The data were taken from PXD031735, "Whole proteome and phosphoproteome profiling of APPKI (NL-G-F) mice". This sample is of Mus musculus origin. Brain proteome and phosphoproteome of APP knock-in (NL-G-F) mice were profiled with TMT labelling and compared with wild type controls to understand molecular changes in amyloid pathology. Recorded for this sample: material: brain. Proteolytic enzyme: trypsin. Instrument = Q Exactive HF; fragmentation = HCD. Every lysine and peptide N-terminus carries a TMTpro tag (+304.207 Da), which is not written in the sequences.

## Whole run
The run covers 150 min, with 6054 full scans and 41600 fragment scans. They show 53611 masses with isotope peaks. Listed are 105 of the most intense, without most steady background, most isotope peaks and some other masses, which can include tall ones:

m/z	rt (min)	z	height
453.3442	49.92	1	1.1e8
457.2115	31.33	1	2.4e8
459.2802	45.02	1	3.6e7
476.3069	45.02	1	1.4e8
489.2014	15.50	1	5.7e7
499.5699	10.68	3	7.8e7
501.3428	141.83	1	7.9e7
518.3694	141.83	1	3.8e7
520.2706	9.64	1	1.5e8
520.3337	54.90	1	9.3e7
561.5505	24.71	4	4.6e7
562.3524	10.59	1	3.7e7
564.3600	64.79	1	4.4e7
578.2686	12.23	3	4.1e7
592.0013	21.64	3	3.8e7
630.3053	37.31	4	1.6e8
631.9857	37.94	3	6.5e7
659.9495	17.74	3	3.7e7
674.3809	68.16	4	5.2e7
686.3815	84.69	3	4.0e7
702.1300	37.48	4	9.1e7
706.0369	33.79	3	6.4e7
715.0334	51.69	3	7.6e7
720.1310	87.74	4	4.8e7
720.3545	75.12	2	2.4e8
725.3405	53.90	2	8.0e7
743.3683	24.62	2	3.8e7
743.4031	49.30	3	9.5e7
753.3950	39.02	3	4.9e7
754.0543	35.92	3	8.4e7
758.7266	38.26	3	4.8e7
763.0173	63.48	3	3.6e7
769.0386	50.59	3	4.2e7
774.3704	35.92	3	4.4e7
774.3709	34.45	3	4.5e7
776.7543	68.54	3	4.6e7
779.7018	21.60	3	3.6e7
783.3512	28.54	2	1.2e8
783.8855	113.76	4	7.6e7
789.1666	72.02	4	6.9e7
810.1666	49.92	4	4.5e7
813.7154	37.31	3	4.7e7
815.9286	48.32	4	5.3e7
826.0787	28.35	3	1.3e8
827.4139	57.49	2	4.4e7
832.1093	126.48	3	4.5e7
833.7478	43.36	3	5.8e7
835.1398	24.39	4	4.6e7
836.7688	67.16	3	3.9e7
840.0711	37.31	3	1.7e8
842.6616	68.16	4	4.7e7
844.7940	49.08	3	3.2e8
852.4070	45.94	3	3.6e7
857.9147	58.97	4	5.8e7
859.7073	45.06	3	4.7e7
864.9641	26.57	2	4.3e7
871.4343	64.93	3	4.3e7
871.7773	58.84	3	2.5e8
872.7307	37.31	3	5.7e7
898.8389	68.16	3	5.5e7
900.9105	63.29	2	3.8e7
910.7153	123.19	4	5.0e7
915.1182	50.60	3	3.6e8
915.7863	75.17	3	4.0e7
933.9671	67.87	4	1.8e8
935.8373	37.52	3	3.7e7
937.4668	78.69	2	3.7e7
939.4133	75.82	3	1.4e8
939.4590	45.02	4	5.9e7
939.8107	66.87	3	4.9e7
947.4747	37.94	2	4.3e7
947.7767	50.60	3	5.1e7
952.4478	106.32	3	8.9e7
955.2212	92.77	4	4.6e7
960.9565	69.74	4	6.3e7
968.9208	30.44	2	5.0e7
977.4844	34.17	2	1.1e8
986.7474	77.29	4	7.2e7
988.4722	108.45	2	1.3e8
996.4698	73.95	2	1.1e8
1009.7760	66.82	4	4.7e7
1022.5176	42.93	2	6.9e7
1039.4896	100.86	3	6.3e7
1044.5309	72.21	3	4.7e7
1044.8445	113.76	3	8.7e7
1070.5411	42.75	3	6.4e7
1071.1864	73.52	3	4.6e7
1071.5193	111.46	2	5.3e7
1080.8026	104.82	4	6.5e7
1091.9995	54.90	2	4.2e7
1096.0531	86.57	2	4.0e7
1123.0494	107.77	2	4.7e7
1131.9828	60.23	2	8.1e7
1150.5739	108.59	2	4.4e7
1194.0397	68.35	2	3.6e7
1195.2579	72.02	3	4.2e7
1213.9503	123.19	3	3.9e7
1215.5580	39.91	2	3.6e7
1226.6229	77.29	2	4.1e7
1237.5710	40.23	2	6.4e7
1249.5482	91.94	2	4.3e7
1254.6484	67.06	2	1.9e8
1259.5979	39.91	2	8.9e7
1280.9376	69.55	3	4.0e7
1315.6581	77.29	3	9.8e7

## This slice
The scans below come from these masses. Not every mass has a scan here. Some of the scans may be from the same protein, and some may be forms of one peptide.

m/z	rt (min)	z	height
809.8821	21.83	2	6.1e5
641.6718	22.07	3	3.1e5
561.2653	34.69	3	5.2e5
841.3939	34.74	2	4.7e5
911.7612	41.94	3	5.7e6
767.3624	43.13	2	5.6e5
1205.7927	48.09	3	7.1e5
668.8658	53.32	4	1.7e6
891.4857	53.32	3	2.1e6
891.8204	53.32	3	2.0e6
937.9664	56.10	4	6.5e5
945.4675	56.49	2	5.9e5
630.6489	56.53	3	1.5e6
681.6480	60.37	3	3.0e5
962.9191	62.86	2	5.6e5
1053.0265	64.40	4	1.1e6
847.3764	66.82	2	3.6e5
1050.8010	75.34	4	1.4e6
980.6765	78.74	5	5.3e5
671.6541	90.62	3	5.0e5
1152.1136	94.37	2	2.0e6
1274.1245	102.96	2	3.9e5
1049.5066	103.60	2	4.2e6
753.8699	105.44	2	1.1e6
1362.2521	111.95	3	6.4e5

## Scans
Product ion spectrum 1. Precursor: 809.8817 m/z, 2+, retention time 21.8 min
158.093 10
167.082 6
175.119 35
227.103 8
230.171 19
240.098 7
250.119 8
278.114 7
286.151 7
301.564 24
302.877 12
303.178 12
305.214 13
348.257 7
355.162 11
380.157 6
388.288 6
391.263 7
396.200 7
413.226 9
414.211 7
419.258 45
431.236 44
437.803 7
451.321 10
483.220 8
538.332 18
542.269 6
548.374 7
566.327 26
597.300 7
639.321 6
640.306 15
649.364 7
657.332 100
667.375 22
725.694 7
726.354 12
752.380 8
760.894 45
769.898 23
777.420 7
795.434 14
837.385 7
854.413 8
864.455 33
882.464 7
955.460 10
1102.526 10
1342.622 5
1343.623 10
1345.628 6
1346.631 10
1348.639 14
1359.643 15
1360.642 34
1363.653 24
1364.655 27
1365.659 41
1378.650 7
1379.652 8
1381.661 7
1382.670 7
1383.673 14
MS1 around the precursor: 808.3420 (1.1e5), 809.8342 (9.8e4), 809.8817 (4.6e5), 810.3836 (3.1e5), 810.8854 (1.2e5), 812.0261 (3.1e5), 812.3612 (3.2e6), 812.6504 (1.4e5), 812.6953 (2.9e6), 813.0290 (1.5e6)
Peak annotations:
158.093	y1-NH3
175.119	y1
227.103	internal-PE
286.151	y2-NH3
303.178	y2
305.214	cleaved tag
355.162	internal-PEQ
391.263	a1
413.226	y3-H2O
414.211	y3-NH3
419.258	b1
431.236	y3
483.220	internal-PEQQ
538.332	a2
542.269	y4-H2O
566.327	b2
639.321	y5-H2O
640.306	y5-NH3
649.364	b3-H2O
657.332	y5
667.375	b3
726.354	y6-H3PO4
760.894	p-H3PO4++
777.420	b4-H2O
795.434	b4
854.413	y7-H3PO4
864.455	b5-H3PO4
955.460	y8-H3PO4
1102.526	y9-H3PO4
Suggested sequence: NFTQS[+79.9663]PEQQR (prob. 0.99)
Source protein: General receptor for phosphoinositides 1-associated scaffold protein (Tamalin, Q9JJA9)

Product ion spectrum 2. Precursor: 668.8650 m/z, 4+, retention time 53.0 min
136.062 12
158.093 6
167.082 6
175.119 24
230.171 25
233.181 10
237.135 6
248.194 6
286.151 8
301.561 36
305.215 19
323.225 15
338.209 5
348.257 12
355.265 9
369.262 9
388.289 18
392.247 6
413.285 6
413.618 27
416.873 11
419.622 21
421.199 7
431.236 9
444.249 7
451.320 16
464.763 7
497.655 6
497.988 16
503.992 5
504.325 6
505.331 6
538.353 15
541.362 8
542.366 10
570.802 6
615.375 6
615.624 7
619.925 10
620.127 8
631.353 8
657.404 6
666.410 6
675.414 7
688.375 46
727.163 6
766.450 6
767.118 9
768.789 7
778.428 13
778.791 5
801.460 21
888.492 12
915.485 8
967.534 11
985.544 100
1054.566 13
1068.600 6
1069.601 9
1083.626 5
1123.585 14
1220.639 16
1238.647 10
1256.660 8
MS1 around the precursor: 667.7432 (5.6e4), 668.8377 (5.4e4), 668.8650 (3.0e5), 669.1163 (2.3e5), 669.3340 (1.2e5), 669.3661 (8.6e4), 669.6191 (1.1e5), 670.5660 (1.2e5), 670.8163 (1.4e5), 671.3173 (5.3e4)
Peak annotations:
158.093	y1-NH3
175.119	y1
286.151	y2-NH3
305.215	cleaved tag
369.262	b1++
431.236	y3
619.925	b3-H3PO4++
631.353	y5
688.375	y6
801.460	y7
888.492	y8
967.534	y9-H2O
985.544	y9
1054.566	y10-H3PO4
1238.647	y12-H3PO4
Suggested sequence: KKS[+79.9663]PSS[+79.9663]PSLGSLQQR (prob. 0.95)
Source protein: CAP-Gly domain-containing linker protein 3 (Clip3, B9EHT4)

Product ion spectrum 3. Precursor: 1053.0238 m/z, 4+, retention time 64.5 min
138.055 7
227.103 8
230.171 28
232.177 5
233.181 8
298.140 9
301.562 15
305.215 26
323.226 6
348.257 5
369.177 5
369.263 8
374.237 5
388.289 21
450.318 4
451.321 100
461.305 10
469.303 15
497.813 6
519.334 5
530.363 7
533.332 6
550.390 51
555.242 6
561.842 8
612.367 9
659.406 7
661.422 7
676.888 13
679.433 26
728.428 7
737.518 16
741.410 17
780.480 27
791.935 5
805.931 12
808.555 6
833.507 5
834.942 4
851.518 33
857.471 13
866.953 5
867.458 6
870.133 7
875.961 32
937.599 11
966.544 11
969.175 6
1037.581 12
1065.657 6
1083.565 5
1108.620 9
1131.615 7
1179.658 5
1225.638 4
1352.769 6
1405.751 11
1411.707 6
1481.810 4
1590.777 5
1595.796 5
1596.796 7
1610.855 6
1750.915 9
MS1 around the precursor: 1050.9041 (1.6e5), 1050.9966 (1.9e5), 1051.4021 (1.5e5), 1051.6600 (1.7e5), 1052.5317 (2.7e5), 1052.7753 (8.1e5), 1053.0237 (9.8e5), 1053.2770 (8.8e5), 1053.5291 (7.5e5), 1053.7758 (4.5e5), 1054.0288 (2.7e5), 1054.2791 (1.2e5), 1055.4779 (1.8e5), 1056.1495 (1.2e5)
Peak annotations: none
Suggested sequence: none found

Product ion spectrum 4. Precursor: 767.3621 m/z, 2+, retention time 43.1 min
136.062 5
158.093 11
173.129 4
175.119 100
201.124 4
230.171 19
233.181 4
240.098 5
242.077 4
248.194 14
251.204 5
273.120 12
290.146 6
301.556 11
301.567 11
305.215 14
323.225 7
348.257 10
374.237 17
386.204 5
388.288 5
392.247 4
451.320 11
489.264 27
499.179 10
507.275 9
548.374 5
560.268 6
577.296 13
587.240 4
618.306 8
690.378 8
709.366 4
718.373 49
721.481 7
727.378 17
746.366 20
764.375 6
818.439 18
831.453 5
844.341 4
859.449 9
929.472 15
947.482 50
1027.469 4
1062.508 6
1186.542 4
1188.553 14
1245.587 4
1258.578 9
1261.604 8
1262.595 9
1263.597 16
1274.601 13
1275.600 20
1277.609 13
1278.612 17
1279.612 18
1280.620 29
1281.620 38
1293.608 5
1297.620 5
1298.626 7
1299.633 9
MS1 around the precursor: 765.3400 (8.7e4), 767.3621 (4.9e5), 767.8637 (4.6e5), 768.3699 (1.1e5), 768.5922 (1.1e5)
Peak annotations:
158.093	y1-NH3
173.129	internal-LS-CO
175.119	y1
201.124	internal-LS
273.120	y2-NH3
290.146	y2
305.215	cleaved tag
386.204	y3-NH3
489.264	b2-H3PO4
560.268	y5-NH3
577.296	y5
587.240	b2
618.306	b3-H3PO4
690.378	y6
718.373	p-H3PO4++
746.366	b4-H3PO4
818.439	y7
844.341	b4
859.449	b5-H3PO4
929.472	y8-H2O
947.482	y8
1062.508	y9
Suggested sequence: S[+79.9663]DEQLSSLDR (prob. 0.99)
Source protein: CRK SH3-binding GNRP (Rapgef1, Q3UHC1)

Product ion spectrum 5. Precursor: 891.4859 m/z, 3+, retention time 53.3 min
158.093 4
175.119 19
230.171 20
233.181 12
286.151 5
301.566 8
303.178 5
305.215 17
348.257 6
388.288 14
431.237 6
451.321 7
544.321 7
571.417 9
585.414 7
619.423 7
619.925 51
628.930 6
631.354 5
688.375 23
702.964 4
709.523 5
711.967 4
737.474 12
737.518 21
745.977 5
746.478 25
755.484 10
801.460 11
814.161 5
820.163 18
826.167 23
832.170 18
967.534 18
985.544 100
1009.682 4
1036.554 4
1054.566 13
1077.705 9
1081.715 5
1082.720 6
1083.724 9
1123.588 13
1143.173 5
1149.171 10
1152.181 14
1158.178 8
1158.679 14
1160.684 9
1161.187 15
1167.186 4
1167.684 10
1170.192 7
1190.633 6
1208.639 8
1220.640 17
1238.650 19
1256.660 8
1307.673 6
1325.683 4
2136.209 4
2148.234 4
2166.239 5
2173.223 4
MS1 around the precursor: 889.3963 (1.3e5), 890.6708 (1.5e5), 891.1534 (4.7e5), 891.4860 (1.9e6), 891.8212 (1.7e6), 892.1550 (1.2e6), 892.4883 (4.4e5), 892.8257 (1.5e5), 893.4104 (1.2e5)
Same neutral mass as scan 2, at another charge and at about the same time. Shared peaks include that scan's y1, y3, y5, y6, y7 and y9.
Peak annotations:
158.093	y1-NH3
175.119	y1
286.151	y2-NH3
303.178	y2
305.215	cleaved tag
431.237	y3
544.321	y4
585.414	b2++
619.925	b3-H3PO4++
631.354	y5
688.375	y6
709.523	a1
711.967	b5-H3PO4++
737.518	b1
801.460	y7
967.534	y9-H2O
985.544	y9
1054.566	y10-H3PO4
1238.650	y12-H3PO4
Suggested sequence: KKS[+79.9663]PSS[+79.9663]PSLGSLQQR (prob. 0.70); KKS[+79.9663]PSSPS[+79.9663]LGSLQQR (prob. 0.25)
Source protein: CAP-Gly domain-containing linker protein 3 (Clip3, B9EHT4)

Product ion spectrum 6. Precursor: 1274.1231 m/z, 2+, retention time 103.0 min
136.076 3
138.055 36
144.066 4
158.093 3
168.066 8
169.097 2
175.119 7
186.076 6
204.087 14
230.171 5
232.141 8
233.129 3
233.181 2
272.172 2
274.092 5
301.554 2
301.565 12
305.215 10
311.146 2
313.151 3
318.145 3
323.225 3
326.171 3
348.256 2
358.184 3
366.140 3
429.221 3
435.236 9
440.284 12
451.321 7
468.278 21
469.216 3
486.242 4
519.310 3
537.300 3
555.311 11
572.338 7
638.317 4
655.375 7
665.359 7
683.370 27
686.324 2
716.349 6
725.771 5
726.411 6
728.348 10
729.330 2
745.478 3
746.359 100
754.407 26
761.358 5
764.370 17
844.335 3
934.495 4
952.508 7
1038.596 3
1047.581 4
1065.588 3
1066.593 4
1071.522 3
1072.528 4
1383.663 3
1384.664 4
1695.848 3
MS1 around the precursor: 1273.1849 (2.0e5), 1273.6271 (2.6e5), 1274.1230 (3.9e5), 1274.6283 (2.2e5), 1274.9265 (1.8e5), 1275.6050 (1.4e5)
Peak annotations:
136.076	imm Y
158.093	y1-NH3
169.097	internal-AP
175.119	y1
232.141	y2
305.215	cleaved tag
313.151	internal-PSGA
318.145	internal-PYG
326.171	internal-PLD
358.184	y4-H3PO4
429.221	y5-H3PO4
440.284	a1
468.278	b1
486.242	y6-H3PO4
537.300	b2-H2O
555.311	b2
655.375	a3
665.359	b3-H2O
683.370	b3
726.411	a4
746.359	y8-H3PO4
754.407	b4
844.335	y8
934.495	b6-H2O
952.508	b6
1047.581	b7-H2O
1065.588	b7
1066.593	b7 M+1
1071.522	y11-H3PO4
1072.528	y11-H3PO4 M+1
1383.663	y15-H3PO4
1384.664	y15-H3PO4 M+1
Suggested sequence: YSQAPTLPSGAPLDPYGAGS[+79.9663]GR isolated at M+1 (prob. 0.98)
Source protein: Liprin-alpha-3 (Ppfia3, P60469)

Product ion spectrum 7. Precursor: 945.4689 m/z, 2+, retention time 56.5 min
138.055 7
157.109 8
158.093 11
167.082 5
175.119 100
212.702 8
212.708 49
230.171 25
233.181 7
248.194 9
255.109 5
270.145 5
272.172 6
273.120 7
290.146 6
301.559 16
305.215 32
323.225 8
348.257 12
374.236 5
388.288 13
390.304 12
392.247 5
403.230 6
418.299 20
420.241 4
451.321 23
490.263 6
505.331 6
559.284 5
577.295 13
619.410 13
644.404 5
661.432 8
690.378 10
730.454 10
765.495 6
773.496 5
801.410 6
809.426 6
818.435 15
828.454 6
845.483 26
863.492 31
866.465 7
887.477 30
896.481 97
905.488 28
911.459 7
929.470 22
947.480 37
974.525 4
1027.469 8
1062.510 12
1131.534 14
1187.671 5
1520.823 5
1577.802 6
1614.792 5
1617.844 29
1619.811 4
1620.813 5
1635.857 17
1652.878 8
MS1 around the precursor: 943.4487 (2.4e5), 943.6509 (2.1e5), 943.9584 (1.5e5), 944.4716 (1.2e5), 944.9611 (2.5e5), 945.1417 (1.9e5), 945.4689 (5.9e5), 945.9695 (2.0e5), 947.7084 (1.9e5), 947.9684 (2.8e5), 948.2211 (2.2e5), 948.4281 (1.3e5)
Relative to scan 4, this peptide measures about 356.21 Da heavier. The peaks in common include that scan's y1, y2, y5, y6, y7, y8 and y9.
Peak annotations:
157.109	y1-H2O
158.093	y1-NH3
175.119	y1
273.120	y2-NH3
290.146	y2
305.215	cleaved tag
390.304	a1
403.230	y3
418.299	b1
490.263	y4
505.331	b2
559.284	y5-H2O
577.295	y5
644.404	b3-NH3
661.432	b3
690.378	y6
730.454	b4-H3PO4
801.410	y7-NH3
809.426	b12-H3PO4++
818.435	y7
845.483	b5-H3PO4
896.481	p-H3PO4++
929.470	y8-H2O
947.480	y8
974.525	b6-H3PO4
1062.510	y9
1131.534	y10-H3PO4
1617.844	b12-H3PO4
Suggested sequence: LSRS[+79.9663]DEQLSSLDR (prob. 0.99)
Source protein: CRK SH3-binding GNRP (Rapgef1, Q3UHC1)

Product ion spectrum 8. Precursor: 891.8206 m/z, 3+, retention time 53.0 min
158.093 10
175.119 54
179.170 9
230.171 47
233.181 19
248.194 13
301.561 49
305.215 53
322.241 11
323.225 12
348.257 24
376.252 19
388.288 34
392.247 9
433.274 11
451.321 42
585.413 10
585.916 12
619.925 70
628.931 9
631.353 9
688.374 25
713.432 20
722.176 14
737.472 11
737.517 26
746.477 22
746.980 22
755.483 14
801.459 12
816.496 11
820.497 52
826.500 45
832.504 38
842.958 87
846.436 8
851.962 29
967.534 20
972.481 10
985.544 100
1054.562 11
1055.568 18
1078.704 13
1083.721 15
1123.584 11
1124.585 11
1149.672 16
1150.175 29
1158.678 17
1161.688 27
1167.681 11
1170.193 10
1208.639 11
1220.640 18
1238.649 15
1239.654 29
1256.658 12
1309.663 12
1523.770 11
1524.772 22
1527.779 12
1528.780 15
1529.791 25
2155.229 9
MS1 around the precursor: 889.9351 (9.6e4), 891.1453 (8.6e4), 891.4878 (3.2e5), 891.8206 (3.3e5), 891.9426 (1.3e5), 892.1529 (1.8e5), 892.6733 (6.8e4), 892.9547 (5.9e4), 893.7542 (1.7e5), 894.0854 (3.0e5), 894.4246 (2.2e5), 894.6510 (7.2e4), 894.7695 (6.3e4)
Peak annotations:
158.093	y1-NH3
175.119	y1
305.215	cleaved tag
585.413	b2++
585.916	b2++ M+1
619.925	b3-H3PO4++
631.353	y5
688.374	y6
737.517	b1
801.459	y7
967.534	y9-H2O
985.544	y9
1054.562	y10-H3PO4
1055.568	y10-H3PO4 M+1
1238.649	y12-H3PO4
1239.654	y12-H3PO4 M+1
Suggested sequence: KKS[+79.9663]PSS[+79.9663]PSLGSLQQR isolated at M+1 (prob. 0.70); KKS[+79.9663]PSSPS[+79.9663]LGSLQQR isolated at M+1 (prob. 0.20)
Source protein: CAP-Gly domain-containing linker protein 3 (Clip3, B9EHT4)

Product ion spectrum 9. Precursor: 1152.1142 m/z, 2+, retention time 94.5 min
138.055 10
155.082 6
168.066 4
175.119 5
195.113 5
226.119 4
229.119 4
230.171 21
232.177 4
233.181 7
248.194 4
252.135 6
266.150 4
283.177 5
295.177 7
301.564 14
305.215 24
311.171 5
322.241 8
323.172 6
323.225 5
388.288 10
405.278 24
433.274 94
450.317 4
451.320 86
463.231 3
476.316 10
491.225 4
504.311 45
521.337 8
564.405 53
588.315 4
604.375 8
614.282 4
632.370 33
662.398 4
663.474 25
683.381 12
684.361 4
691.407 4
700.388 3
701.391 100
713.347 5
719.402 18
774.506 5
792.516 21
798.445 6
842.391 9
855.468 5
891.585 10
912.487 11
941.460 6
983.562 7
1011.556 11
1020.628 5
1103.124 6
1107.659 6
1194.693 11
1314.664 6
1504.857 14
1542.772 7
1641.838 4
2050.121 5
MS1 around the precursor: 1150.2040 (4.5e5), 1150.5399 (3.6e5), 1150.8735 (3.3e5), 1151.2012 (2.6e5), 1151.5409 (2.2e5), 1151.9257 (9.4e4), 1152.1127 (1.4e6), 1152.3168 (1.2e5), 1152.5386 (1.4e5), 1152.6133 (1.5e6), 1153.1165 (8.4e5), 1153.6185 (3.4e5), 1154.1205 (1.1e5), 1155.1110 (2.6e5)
Peak annotations:
155.082	internal-PG
229.119	internal-EV
305.215	cleaved tag
311.171	internal-PGGV
405.278	a1
433.274	b1
451.320	y1
476.316	a2
504.311	b2
564.405	y2
604.375	a3
632.370	b3
663.474	y3
701.391	b4-H3PO4
774.506	y4-H2O
792.516	y4
798.445	b5-H3PO4
855.468	b6-H3PO4
891.585	y5
912.487	b7-H3PO4
1011.556	b8-H3PO4
1020.628	y6
1103.124	p-H3PO4++
1107.659	y7
1194.693	y8
1314.664	b11-H3PO4
1504.857	y12
1542.772	b13-H3PO4
1641.838	b14-H3PO4
Suggested sequence: QAQS[+79.9663]PGGVSSEVEVLK (prob. 0.99)
Source protein: Liprin-alpha-3 (Ppfia3, P60469)

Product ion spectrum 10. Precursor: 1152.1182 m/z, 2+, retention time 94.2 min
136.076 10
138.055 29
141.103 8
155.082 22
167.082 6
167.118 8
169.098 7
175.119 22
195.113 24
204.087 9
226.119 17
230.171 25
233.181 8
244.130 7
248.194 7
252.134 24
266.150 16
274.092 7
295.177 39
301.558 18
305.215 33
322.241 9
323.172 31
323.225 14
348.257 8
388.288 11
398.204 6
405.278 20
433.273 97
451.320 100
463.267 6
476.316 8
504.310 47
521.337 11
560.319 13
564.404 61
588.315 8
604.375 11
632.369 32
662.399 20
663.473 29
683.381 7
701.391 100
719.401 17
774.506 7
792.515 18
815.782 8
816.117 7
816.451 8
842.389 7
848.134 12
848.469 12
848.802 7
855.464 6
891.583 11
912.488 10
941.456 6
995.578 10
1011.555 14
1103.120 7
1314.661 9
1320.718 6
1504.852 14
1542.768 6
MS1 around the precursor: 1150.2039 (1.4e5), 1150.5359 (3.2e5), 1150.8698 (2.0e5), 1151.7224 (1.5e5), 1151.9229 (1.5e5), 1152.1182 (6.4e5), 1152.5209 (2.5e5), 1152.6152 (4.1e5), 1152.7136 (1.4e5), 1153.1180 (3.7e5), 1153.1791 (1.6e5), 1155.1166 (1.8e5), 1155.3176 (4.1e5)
The same precursor as scan 9 and at about the same time. Recurring here: scan 9's b2, b3, y1, y2, y3, y4, y5 and y12.
Peak annotations:
155.082	internal-PG
226.119	internal-GVS-H2O
244.130	internal-GVS
305.215	cleaved tag
398.204	internal-PGGVS
405.278	a1
433.273	b1
451.320	y1
476.316	a2
504.310	b2
564.404	y2
604.375	a3
632.369	b3
663.473	y3
701.391	b4-H3PO4
774.506	y4-H2O
792.515	y4
855.464	b6-H3PO4
891.583	y5
912.488	b7-H3PO4
1011.555	b8-H3PO4
1103.120	p-H3PO4++
1314.661	b11-H3PO4
1504.852	y12
1542.768	b13-H3PO4
Suggested sequence: QAQS[+79.9663]PGGVSSEVEVLK (prob. 0.98)
Source protein: Liprin-alpha-3 (Ppfia3, P60469)

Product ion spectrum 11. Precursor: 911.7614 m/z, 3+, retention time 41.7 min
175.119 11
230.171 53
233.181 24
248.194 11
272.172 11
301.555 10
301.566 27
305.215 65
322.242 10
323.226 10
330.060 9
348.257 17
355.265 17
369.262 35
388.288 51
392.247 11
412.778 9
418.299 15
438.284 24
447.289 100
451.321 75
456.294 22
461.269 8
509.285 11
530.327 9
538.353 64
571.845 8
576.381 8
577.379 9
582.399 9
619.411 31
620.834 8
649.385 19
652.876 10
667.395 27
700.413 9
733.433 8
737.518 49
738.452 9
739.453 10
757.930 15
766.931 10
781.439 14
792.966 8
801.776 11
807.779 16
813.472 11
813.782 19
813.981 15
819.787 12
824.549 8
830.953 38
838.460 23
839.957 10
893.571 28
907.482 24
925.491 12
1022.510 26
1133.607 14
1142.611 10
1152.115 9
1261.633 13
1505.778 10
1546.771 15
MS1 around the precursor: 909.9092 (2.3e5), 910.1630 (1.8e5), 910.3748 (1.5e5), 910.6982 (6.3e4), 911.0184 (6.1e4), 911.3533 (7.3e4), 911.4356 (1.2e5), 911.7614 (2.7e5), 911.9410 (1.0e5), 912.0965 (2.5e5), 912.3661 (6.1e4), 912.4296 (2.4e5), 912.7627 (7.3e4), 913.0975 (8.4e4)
Peak annotations:
305.215	cleaved tag
369.262	b1++
412.778	b2++
447.289	b3-H3PO4++
451.321	y1
538.353	y2
649.385	y3-H2O
667.395	y3
737.518	b1
781.439	y4
824.549	b2
838.460	y5
893.571	b3-H3PO4
907.482	y6-H3PO4
1022.510	y7-H3PO4
Suggested sequence: KSS[+79.9663]PSTGS[+79.9663]LDS[+79.9663]GNESK (prob. 0.25); KSS[+79.9663]PST[+79.9663]GSLDS[+79.9663]GNESK (prob. 0.20); KSS[+79.9663]PS[+79.9663]TGSLDS[+79.9663]GNESK (prob. 0.15); KSS[+79.9663]PST[+79.9663]GS[+79.9663]LDSGNESK (prob. 0.10)
Source protein: Arf-GAP with coiled-coil, ANK repeat and PH domain-containing protein 2 (Acap2, Q6ZQK5), if the peptide is right

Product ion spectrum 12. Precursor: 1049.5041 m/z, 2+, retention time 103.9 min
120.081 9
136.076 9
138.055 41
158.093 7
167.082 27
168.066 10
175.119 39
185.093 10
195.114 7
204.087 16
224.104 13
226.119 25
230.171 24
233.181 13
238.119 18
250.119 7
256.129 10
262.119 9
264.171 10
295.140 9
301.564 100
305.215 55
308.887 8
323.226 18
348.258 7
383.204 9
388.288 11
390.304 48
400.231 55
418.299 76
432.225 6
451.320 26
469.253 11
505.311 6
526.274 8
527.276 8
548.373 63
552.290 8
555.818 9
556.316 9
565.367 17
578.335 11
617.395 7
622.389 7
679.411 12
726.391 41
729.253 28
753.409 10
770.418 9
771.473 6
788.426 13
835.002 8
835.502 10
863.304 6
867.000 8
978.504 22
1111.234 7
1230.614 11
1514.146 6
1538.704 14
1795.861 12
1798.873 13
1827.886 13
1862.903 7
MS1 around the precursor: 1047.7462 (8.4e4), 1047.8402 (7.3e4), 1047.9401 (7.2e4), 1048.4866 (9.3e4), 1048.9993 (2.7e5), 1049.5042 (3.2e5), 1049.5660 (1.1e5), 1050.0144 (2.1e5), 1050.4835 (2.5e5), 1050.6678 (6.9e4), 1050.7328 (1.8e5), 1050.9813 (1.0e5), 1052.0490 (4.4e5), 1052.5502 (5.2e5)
Peak annotations:
120.081	imm F
158.093	y1-NH3
175.119	y1
262.119	internal-FGG
305.215	cleaved tag
383.204	y3-NH3
390.304	a1
400.231	y3
418.299	b1
469.253	y4-H2O
565.367	b2
622.389	b3
679.411	b4
770.418	y7-H2O
788.426	y7
Suggested sequence: LFGGFNS[+79.9663]SDTVTSPQR isolated at M+1 (prob. 0.35); LFGGFNSSDTVTS[+79.9663]PQR isolated at M+1 (prob. 0.30); LFGGFNSS[+79.9663]DTVTSPQR isolated at M+1 (prob. 0.15)
Source protein: Proto-oncogene tyrosine-protein kinase Src (Src, P05480)

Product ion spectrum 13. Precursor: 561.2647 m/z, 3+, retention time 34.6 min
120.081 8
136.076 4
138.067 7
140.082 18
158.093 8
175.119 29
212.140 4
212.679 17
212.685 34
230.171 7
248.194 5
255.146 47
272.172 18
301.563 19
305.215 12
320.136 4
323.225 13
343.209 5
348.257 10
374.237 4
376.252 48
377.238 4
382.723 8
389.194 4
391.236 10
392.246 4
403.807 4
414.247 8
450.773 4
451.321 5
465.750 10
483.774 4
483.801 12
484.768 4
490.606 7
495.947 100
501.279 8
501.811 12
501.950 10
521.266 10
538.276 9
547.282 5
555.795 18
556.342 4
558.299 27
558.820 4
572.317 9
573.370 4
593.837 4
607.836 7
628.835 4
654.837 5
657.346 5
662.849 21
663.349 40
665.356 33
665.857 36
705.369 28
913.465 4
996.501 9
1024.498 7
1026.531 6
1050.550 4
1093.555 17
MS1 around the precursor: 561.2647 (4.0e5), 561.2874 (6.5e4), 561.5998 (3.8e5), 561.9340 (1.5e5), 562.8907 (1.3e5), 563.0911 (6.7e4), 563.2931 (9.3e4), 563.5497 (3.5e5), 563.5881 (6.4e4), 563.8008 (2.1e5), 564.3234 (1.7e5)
Peak annotations:
120.081	imm F
158.093	y1-NH3
175.119	y1
255.146	y2-NH3
272.172	y2
305.215	cleaved tag
343.209	y3
348.257	a1
376.252	b1
414.247	y4
465.750	y9-H3PO4++
501.279	y5
556.342	b3-H3PO4
558.299	y6
705.369	y7
Suggested sequence: APT[+79.9663]S[+79.9663]RFGSAAPR (prob. 0.99)
Source protein: Metabotropic glutamate receptor 2 (Grm2, Q14BI2)

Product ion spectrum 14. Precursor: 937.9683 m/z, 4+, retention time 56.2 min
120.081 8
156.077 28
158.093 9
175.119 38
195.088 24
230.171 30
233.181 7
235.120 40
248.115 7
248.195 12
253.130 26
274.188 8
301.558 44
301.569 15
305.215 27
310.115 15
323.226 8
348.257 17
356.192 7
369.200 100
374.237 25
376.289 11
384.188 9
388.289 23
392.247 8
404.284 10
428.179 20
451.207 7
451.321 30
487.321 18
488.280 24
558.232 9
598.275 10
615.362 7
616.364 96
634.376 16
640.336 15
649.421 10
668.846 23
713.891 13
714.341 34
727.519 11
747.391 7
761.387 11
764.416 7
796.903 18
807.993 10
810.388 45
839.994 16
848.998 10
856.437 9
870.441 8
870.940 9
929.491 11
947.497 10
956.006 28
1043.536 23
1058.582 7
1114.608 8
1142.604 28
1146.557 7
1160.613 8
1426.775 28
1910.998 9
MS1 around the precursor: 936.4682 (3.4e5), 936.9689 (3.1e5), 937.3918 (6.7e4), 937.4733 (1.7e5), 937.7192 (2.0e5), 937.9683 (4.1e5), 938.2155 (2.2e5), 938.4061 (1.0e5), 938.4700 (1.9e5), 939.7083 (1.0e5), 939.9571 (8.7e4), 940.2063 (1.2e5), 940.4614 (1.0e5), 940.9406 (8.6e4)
Peak annotations:
120.081	imm F
158.093	y1-NH3
175.119	y1
195.088	internal-HG
305.215	cleaved tag
310.115	internal-DGH
369.200	y3
384.188	internal-PASQ
428.179	internal-PSEN
487.321	b2-H3PO4
616.364	b3-H3PO4
640.336	b9-H3PO4++
668.846	b10-H3PO4++
713.891	y11++
714.341	b3
761.387	b13-H3PO4++
764.416	y12++
796.903	b14-H3PO4++
810.388	y8
870.441	b15-H3PO4++
870.940	b15-H3PO4++ M+1
929.491	b6-H3PO4
947.497	y16-NH3++
956.006	y16++
1043.536	b7-H3PO4
1142.604	b8-H3PO4
1426.775	y11
1910.998	y16
Suggested sequence: S[+79.9663]LEPSENVHGAGGAFPASQTPSKPASADGHR isolated at M+1 (prob. 0.98)
Source protein: Proto-oncogene tyrosine-protein kinase Src (Src, P05480)

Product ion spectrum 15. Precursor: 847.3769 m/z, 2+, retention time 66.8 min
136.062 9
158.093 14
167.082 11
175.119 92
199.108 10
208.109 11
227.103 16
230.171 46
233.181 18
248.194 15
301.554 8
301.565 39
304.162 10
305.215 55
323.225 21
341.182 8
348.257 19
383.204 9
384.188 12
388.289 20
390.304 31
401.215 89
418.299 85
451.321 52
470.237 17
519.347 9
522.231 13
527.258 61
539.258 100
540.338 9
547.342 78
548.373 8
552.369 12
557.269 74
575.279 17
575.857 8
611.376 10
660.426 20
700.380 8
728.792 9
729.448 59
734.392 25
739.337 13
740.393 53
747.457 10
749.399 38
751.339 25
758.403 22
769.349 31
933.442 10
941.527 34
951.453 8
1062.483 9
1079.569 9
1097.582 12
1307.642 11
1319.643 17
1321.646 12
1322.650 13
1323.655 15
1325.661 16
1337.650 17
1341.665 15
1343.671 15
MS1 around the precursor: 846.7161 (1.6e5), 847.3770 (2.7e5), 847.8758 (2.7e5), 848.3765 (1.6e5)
Peak annotations:
158.093	y1-NH3
175.119	y1
199.108	internal-PE-CO
227.103	internal-PE
304.162	y2
305.215	cleaved tag
383.204	y3-H2O
384.188	y3-NH3
390.304	a1
401.215	y3
418.299	b1
470.237	y4-H3PO4
519.347	a2
547.342	b2
557.269	y5-H3PO4
660.426	b3
729.448	b4-H3PO4
769.349	y7-H3PO4
941.527	b6-H3PO4
Suggested sequence: LEIS[+79.9663]PDSS[+79.9663]PER (prob. 0.98)
Source protein: Plakophilin-2 (Pkp2, Q9CQ73)

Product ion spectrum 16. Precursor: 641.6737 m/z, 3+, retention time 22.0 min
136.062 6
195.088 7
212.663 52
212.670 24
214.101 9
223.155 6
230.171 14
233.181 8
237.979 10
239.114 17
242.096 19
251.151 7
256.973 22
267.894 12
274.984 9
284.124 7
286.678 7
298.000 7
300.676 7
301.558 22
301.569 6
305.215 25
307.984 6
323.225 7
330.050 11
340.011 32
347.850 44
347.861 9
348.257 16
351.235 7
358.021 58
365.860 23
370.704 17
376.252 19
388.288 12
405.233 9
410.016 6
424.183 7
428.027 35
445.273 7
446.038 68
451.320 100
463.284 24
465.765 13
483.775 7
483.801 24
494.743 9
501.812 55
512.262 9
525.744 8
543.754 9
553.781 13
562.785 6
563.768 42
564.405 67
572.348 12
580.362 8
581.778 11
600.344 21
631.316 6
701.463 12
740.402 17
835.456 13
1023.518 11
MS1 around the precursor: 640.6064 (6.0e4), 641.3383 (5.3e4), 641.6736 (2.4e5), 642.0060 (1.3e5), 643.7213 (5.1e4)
Peak annotations:
284.124	internal-PAD
300.676	b3++
305.215	cleaved tag
348.257	a1
351.235	y3++
370.704	b5-H3PO4++
376.252	b1
445.273	b2-H2O
451.320	y1
463.284	b2
512.262	b8-H3PO4++
562.785	b9-H3PO4++
564.405	y2
572.348	a3
600.344	b3
631.316	b10-H3PO4++
701.463	y3
740.402	b5-H3PO4
1023.518	b8-H3PO4
Suggested sequence: ASHAS[+79.9663]PADTHLK (prob. 0.99)
Source protein: Homer protein homolog 2 (Homer2, Q9QWW1)

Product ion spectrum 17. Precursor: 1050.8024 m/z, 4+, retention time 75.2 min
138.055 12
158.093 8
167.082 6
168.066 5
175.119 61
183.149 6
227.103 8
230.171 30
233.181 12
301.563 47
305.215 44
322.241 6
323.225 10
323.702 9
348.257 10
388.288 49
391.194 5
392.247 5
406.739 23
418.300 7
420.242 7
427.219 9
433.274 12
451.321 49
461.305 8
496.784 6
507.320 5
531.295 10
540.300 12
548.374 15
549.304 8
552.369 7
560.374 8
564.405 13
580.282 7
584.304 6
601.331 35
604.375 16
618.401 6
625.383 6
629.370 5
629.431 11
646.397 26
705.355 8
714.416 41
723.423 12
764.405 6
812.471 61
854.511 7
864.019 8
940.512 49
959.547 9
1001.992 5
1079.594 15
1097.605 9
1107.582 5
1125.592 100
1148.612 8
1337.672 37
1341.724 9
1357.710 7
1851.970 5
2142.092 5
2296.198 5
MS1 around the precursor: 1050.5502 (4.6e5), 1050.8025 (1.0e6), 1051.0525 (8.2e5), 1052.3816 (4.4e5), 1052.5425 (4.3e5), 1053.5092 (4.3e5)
Peak annotations:
158.093	y1-NH3
175.119	y1
227.103	internal-PE
305.215	cleaved tag
323.702	b3++
391.194	y3
406.739	b5-H3PO4++
427.219	internal-PLTD
433.274	b1
549.304	b8-H3PO4++
584.304	y5-NH3
601.331	y5
618.401	a3
629.370	b3-NH3
629.431	internal-PVK
646.397	b3
714.416	y6
812.471	b5-H3PO4
940.512	y8
1097.605	b8-H3PO4
1107.582	y10-H2O
1125.592	y10
1337.672	y12
Suggested sequence: QGRPS[+79.9663]PTSPVKPSS[+79.9663]PASKPDGQPELPLTDR isolated at M+1 (prob. 0.35); QGRPS[+79.9663]PTS[+79.9663]PVKPSSPASKPDGQPELPLTDR isolated at M+1 (prob. 0.20); QGRPS[+79.9663]PTSPVKPS[+79.9663]SPASKPDGQPELPLTDR isolated at M+1 (prob. 0.15); QGRPS[+79.9663]PTSPVKPSSPAS[+79.9663]KPDGQPELPLTDR isolated at M+1 (prob. 0.15)
Source protein: CRK SH3-binding GNRP (Rapgef1, Q3UHC1)

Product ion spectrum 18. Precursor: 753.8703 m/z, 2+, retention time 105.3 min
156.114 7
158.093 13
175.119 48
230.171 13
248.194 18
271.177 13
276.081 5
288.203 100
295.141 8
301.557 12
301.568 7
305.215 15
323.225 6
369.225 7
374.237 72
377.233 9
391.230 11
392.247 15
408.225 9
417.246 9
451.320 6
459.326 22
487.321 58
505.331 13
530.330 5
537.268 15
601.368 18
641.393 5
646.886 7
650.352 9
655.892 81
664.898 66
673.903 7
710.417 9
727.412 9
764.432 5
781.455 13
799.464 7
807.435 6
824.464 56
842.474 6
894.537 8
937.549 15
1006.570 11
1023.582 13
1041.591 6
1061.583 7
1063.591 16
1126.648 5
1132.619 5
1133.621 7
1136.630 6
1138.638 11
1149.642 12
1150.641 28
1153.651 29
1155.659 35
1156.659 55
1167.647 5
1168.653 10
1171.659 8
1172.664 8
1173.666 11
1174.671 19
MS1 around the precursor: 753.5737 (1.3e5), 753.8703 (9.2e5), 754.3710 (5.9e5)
Peak annotations:
158.093	y1-NH3
175.119	y1
271.177	y2-NH3
288.203	y2
305.215	cleaved tag
417.246	y3
487.321	b2-H3PO4
530.330	y4
601.368	y5
641.393	b4-H3PO4
727.412	y7-H3PO4
824.464	y8-H3PO4
937.549	y9-H3PO4
Suggested sequence: S[+79.9663]LPGS[+79.9663]ALELR (prob. 0.99)
Source protein: Liprin-alpha-3 (Ppfia3, P60469)

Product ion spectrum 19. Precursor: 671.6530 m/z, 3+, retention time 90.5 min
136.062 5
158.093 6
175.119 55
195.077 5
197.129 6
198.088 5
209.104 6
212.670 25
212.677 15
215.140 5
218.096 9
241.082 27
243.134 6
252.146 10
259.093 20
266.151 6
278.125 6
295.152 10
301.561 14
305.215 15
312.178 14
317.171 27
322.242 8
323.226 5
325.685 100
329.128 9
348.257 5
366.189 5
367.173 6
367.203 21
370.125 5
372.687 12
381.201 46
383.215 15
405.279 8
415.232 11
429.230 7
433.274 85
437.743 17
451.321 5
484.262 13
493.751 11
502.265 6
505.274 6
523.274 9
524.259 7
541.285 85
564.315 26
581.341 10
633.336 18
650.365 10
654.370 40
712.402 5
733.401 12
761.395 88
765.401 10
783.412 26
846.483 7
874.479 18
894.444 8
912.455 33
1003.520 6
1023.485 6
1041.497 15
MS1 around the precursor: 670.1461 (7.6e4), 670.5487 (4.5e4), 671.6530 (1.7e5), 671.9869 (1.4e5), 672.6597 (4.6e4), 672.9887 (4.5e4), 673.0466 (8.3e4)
Peak annotations:
158.093	y1-NH3
175.119	y1
209.104	internal-AH
215.140	internal-LE-CO
241.082	internal-EE-H2O
243.134	internal-LE
259.093	internal-EE
295.152	y2-NH3
305.215	cleaved tag
312.178	y2
366.189	y3-NH3
367.173	internal-GTAH
383.215	y3
405.279	a1
433.274	b1
484.262	y4
523.274	y5-H2O
524.259	y5-NH3
541.285	y5
564.315	b2
633.336	b3-H3PO4
654.370	y6
761.395	b4-H3PO4
765.401	y7-H2O
783.412	y7
874.479	b5-H3PO4
894.444	y8-H2O
912.455	y8
1003.520	b6-H3PO4
1023.485	y9-H2O
1041.497	y9
Suggested sequence: QMS[+79.9663]QLEEELGTAHR (prob. 0.99)
Source protein: Liprin-alpha-3 (Ppfia3, P60469)

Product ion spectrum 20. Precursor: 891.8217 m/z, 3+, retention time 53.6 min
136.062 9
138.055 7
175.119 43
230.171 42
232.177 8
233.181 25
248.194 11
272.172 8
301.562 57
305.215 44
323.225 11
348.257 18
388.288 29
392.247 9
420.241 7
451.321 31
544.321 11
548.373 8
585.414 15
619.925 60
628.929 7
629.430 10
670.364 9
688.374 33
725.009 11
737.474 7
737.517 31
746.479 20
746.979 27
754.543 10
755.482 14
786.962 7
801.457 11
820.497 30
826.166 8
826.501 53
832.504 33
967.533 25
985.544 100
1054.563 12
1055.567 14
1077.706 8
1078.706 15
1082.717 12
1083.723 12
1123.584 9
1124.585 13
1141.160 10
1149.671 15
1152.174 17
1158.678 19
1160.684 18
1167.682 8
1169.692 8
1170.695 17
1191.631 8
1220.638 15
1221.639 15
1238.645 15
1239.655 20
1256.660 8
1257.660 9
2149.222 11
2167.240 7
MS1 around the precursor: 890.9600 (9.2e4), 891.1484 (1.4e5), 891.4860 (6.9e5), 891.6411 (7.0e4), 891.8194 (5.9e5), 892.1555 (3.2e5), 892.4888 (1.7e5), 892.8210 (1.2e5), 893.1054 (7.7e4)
Peak annotations:
175.119	y1
305.215	cleaved tag
544.321	y4
585.414	b2++
619.925	b3-H3PO4++
670.364	y6-H2O
688.374	y6
737.517	b1
801.457	y7
967.533	y9-H2O
985.544	y9
1054.563	y10-H3PO4
1055.567	y10-H3PO4 M+1
1238.645	y12-H3PO4
1239.655	y12-H3PO4 M+1
Suggested sequence: KKS[+79.9663]PSS[+79.9663]PSLGSLQQR isolated at M+1 (prob. 0.75); KKS[+79.9663]PSSPS[+79.9663]LGSLQQR isolated at M+1 (prob. 0.15)
Source protein: CAP-Gly domain-containing linker protein 3 (Clip3, B9EHT4)

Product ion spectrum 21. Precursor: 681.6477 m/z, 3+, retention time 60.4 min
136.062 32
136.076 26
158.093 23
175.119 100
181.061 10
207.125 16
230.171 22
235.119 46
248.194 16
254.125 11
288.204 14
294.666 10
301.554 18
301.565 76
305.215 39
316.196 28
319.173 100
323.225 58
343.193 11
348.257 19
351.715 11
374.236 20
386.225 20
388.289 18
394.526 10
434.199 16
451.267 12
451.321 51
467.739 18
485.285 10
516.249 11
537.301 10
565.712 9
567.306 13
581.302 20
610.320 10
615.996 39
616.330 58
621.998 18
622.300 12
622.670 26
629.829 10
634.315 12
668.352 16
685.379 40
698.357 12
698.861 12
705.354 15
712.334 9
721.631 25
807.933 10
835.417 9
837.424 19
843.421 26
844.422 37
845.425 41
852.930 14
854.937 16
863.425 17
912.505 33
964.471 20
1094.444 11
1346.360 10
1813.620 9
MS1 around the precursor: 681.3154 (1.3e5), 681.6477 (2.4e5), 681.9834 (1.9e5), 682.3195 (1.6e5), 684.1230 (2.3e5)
Peak annotations:
136.076	imm Y
158.093	y1-NH3
175.119	y1
288.204	y2
294.666	y4++
305.215	cleaved tag
343.193	y5++
451.267	y3
565.712	b6++
668.352	y5-NH3
685.379	y5
912.505	y8
Suggested sequence: SY[+79.9663]GS[+79.9663]RN[+0.9840]GGIPHYLR isolated at M+1 (prob. 0.55); S[+79.9663]YGS[+79.9663]RNGGIPHYLR isolated at M+2 (prob. 0.10)
Source protein: CLIP-associating protein 1 (Clasp1, Q80TV8), if the peptide is right

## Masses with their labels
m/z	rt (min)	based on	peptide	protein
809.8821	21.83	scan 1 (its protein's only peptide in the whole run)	NFTQS[+79.9663]PEQQR	Tamalin (rests on one peptide)
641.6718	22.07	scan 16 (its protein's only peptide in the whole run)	ASHAS[+79.9663]PADTHLK	Homer2 (rests on one peptide)
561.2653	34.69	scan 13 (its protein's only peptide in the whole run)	APT[+79.9663]S[+79.9663]RFGSAAPR	Grm2 (rests on one peptide)
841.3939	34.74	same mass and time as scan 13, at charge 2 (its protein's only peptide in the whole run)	APT[+79.9663]S[+79.9663]RFGSAAPR	Grm2 (rests on one peptide)
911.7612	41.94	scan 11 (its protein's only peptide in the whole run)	KSS[+79.9663]PSTGS[+79.9663]LDS[+79.9663]GNESK (only a guess)	Acap2, if the peptide is right (rests on one peptide)
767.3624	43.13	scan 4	S[+79.9663]DEQLSSLDR	Rapgef1
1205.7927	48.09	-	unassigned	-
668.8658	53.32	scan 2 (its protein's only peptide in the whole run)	KKS[+79.9663]PSS[+79.9663]PSLGSLQQR	Clip3 (rests on one peptide)
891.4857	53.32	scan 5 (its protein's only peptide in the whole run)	KKS[+79.9663]PSS[+79.9663]PSLGSLQQR (site uncertain)	Clip3 (rests on one peptide)
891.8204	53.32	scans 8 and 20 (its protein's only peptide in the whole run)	KKS[+79.9663]PSS[+79.9663]PSLGSLQQR isolated at M+1 (site uncertain)	Clip3 (rests on one peptide)
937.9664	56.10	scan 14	S[+79.9663]LEPSENVHGAGGAFPASQTPSKPASADGHR isolated at M+1	Src
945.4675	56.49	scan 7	LSRS[+79.9663]DEQLSSLDR	Rapgef1
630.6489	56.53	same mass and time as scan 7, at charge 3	LSRS[+79.9663]DEQLSSLDR	Rapgef1
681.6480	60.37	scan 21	SY[+79.9663]GS[+79.9663]RN[+0.9840]GGIPHYLR isolated at M+1 (uncertain)	Clasp1, if the peptide is right
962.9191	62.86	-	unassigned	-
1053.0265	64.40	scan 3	unassigned	-
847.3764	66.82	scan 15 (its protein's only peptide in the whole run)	LEIS[+79.9663]PDSS[+79.9663]PER	Pkp2 (rests on one peptide)
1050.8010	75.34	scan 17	QGRPS[+79.9663]PTSPVKPSS[+79.9663]PASKPDGQPELPLTDR isolated at M+1 (site uncertain)	Rapgef1
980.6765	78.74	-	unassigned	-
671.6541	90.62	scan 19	QMS[+79.9663]QLEEELGTAHR	Ppfia3
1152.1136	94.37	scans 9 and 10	QAQS[+79.9663]PGGVSSEVEVLK	Ppfia3
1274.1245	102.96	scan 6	YSQAPTLPSGAPLDPYGAGS[+79.9663]GR isolated at M+1	Ppfia3
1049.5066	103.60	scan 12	LFGGFNS[+79.9663]SDTVTSPQR isolated at M+1 (site uncertain)	Src
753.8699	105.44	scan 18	S[+79.9663]LPGS[+79.9663]ALELR	Ppfia3
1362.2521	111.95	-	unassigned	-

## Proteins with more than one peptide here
- Scans 4, 7 and 17: 3 peptides of CRK SH3-binding GNRP (Rapgef1, Q3UHC1). These scans cover residues 226-255 and 372-384 of its 1224 residues.
- Scans 6, 9, 10, 18 and 19: 4 peptides of Liprin-alpha-3 (Ppfia3, P60469). These scans cover residues 139-154, 262-275 and 508-539 of its 1194 residues.
- Scans 12 and 14: 2 peptides of Proto-oncogene tyrosine-protein kinase Src (Src, P05480). These scans cover residues 17-47 and 62-77 of its 535 residues.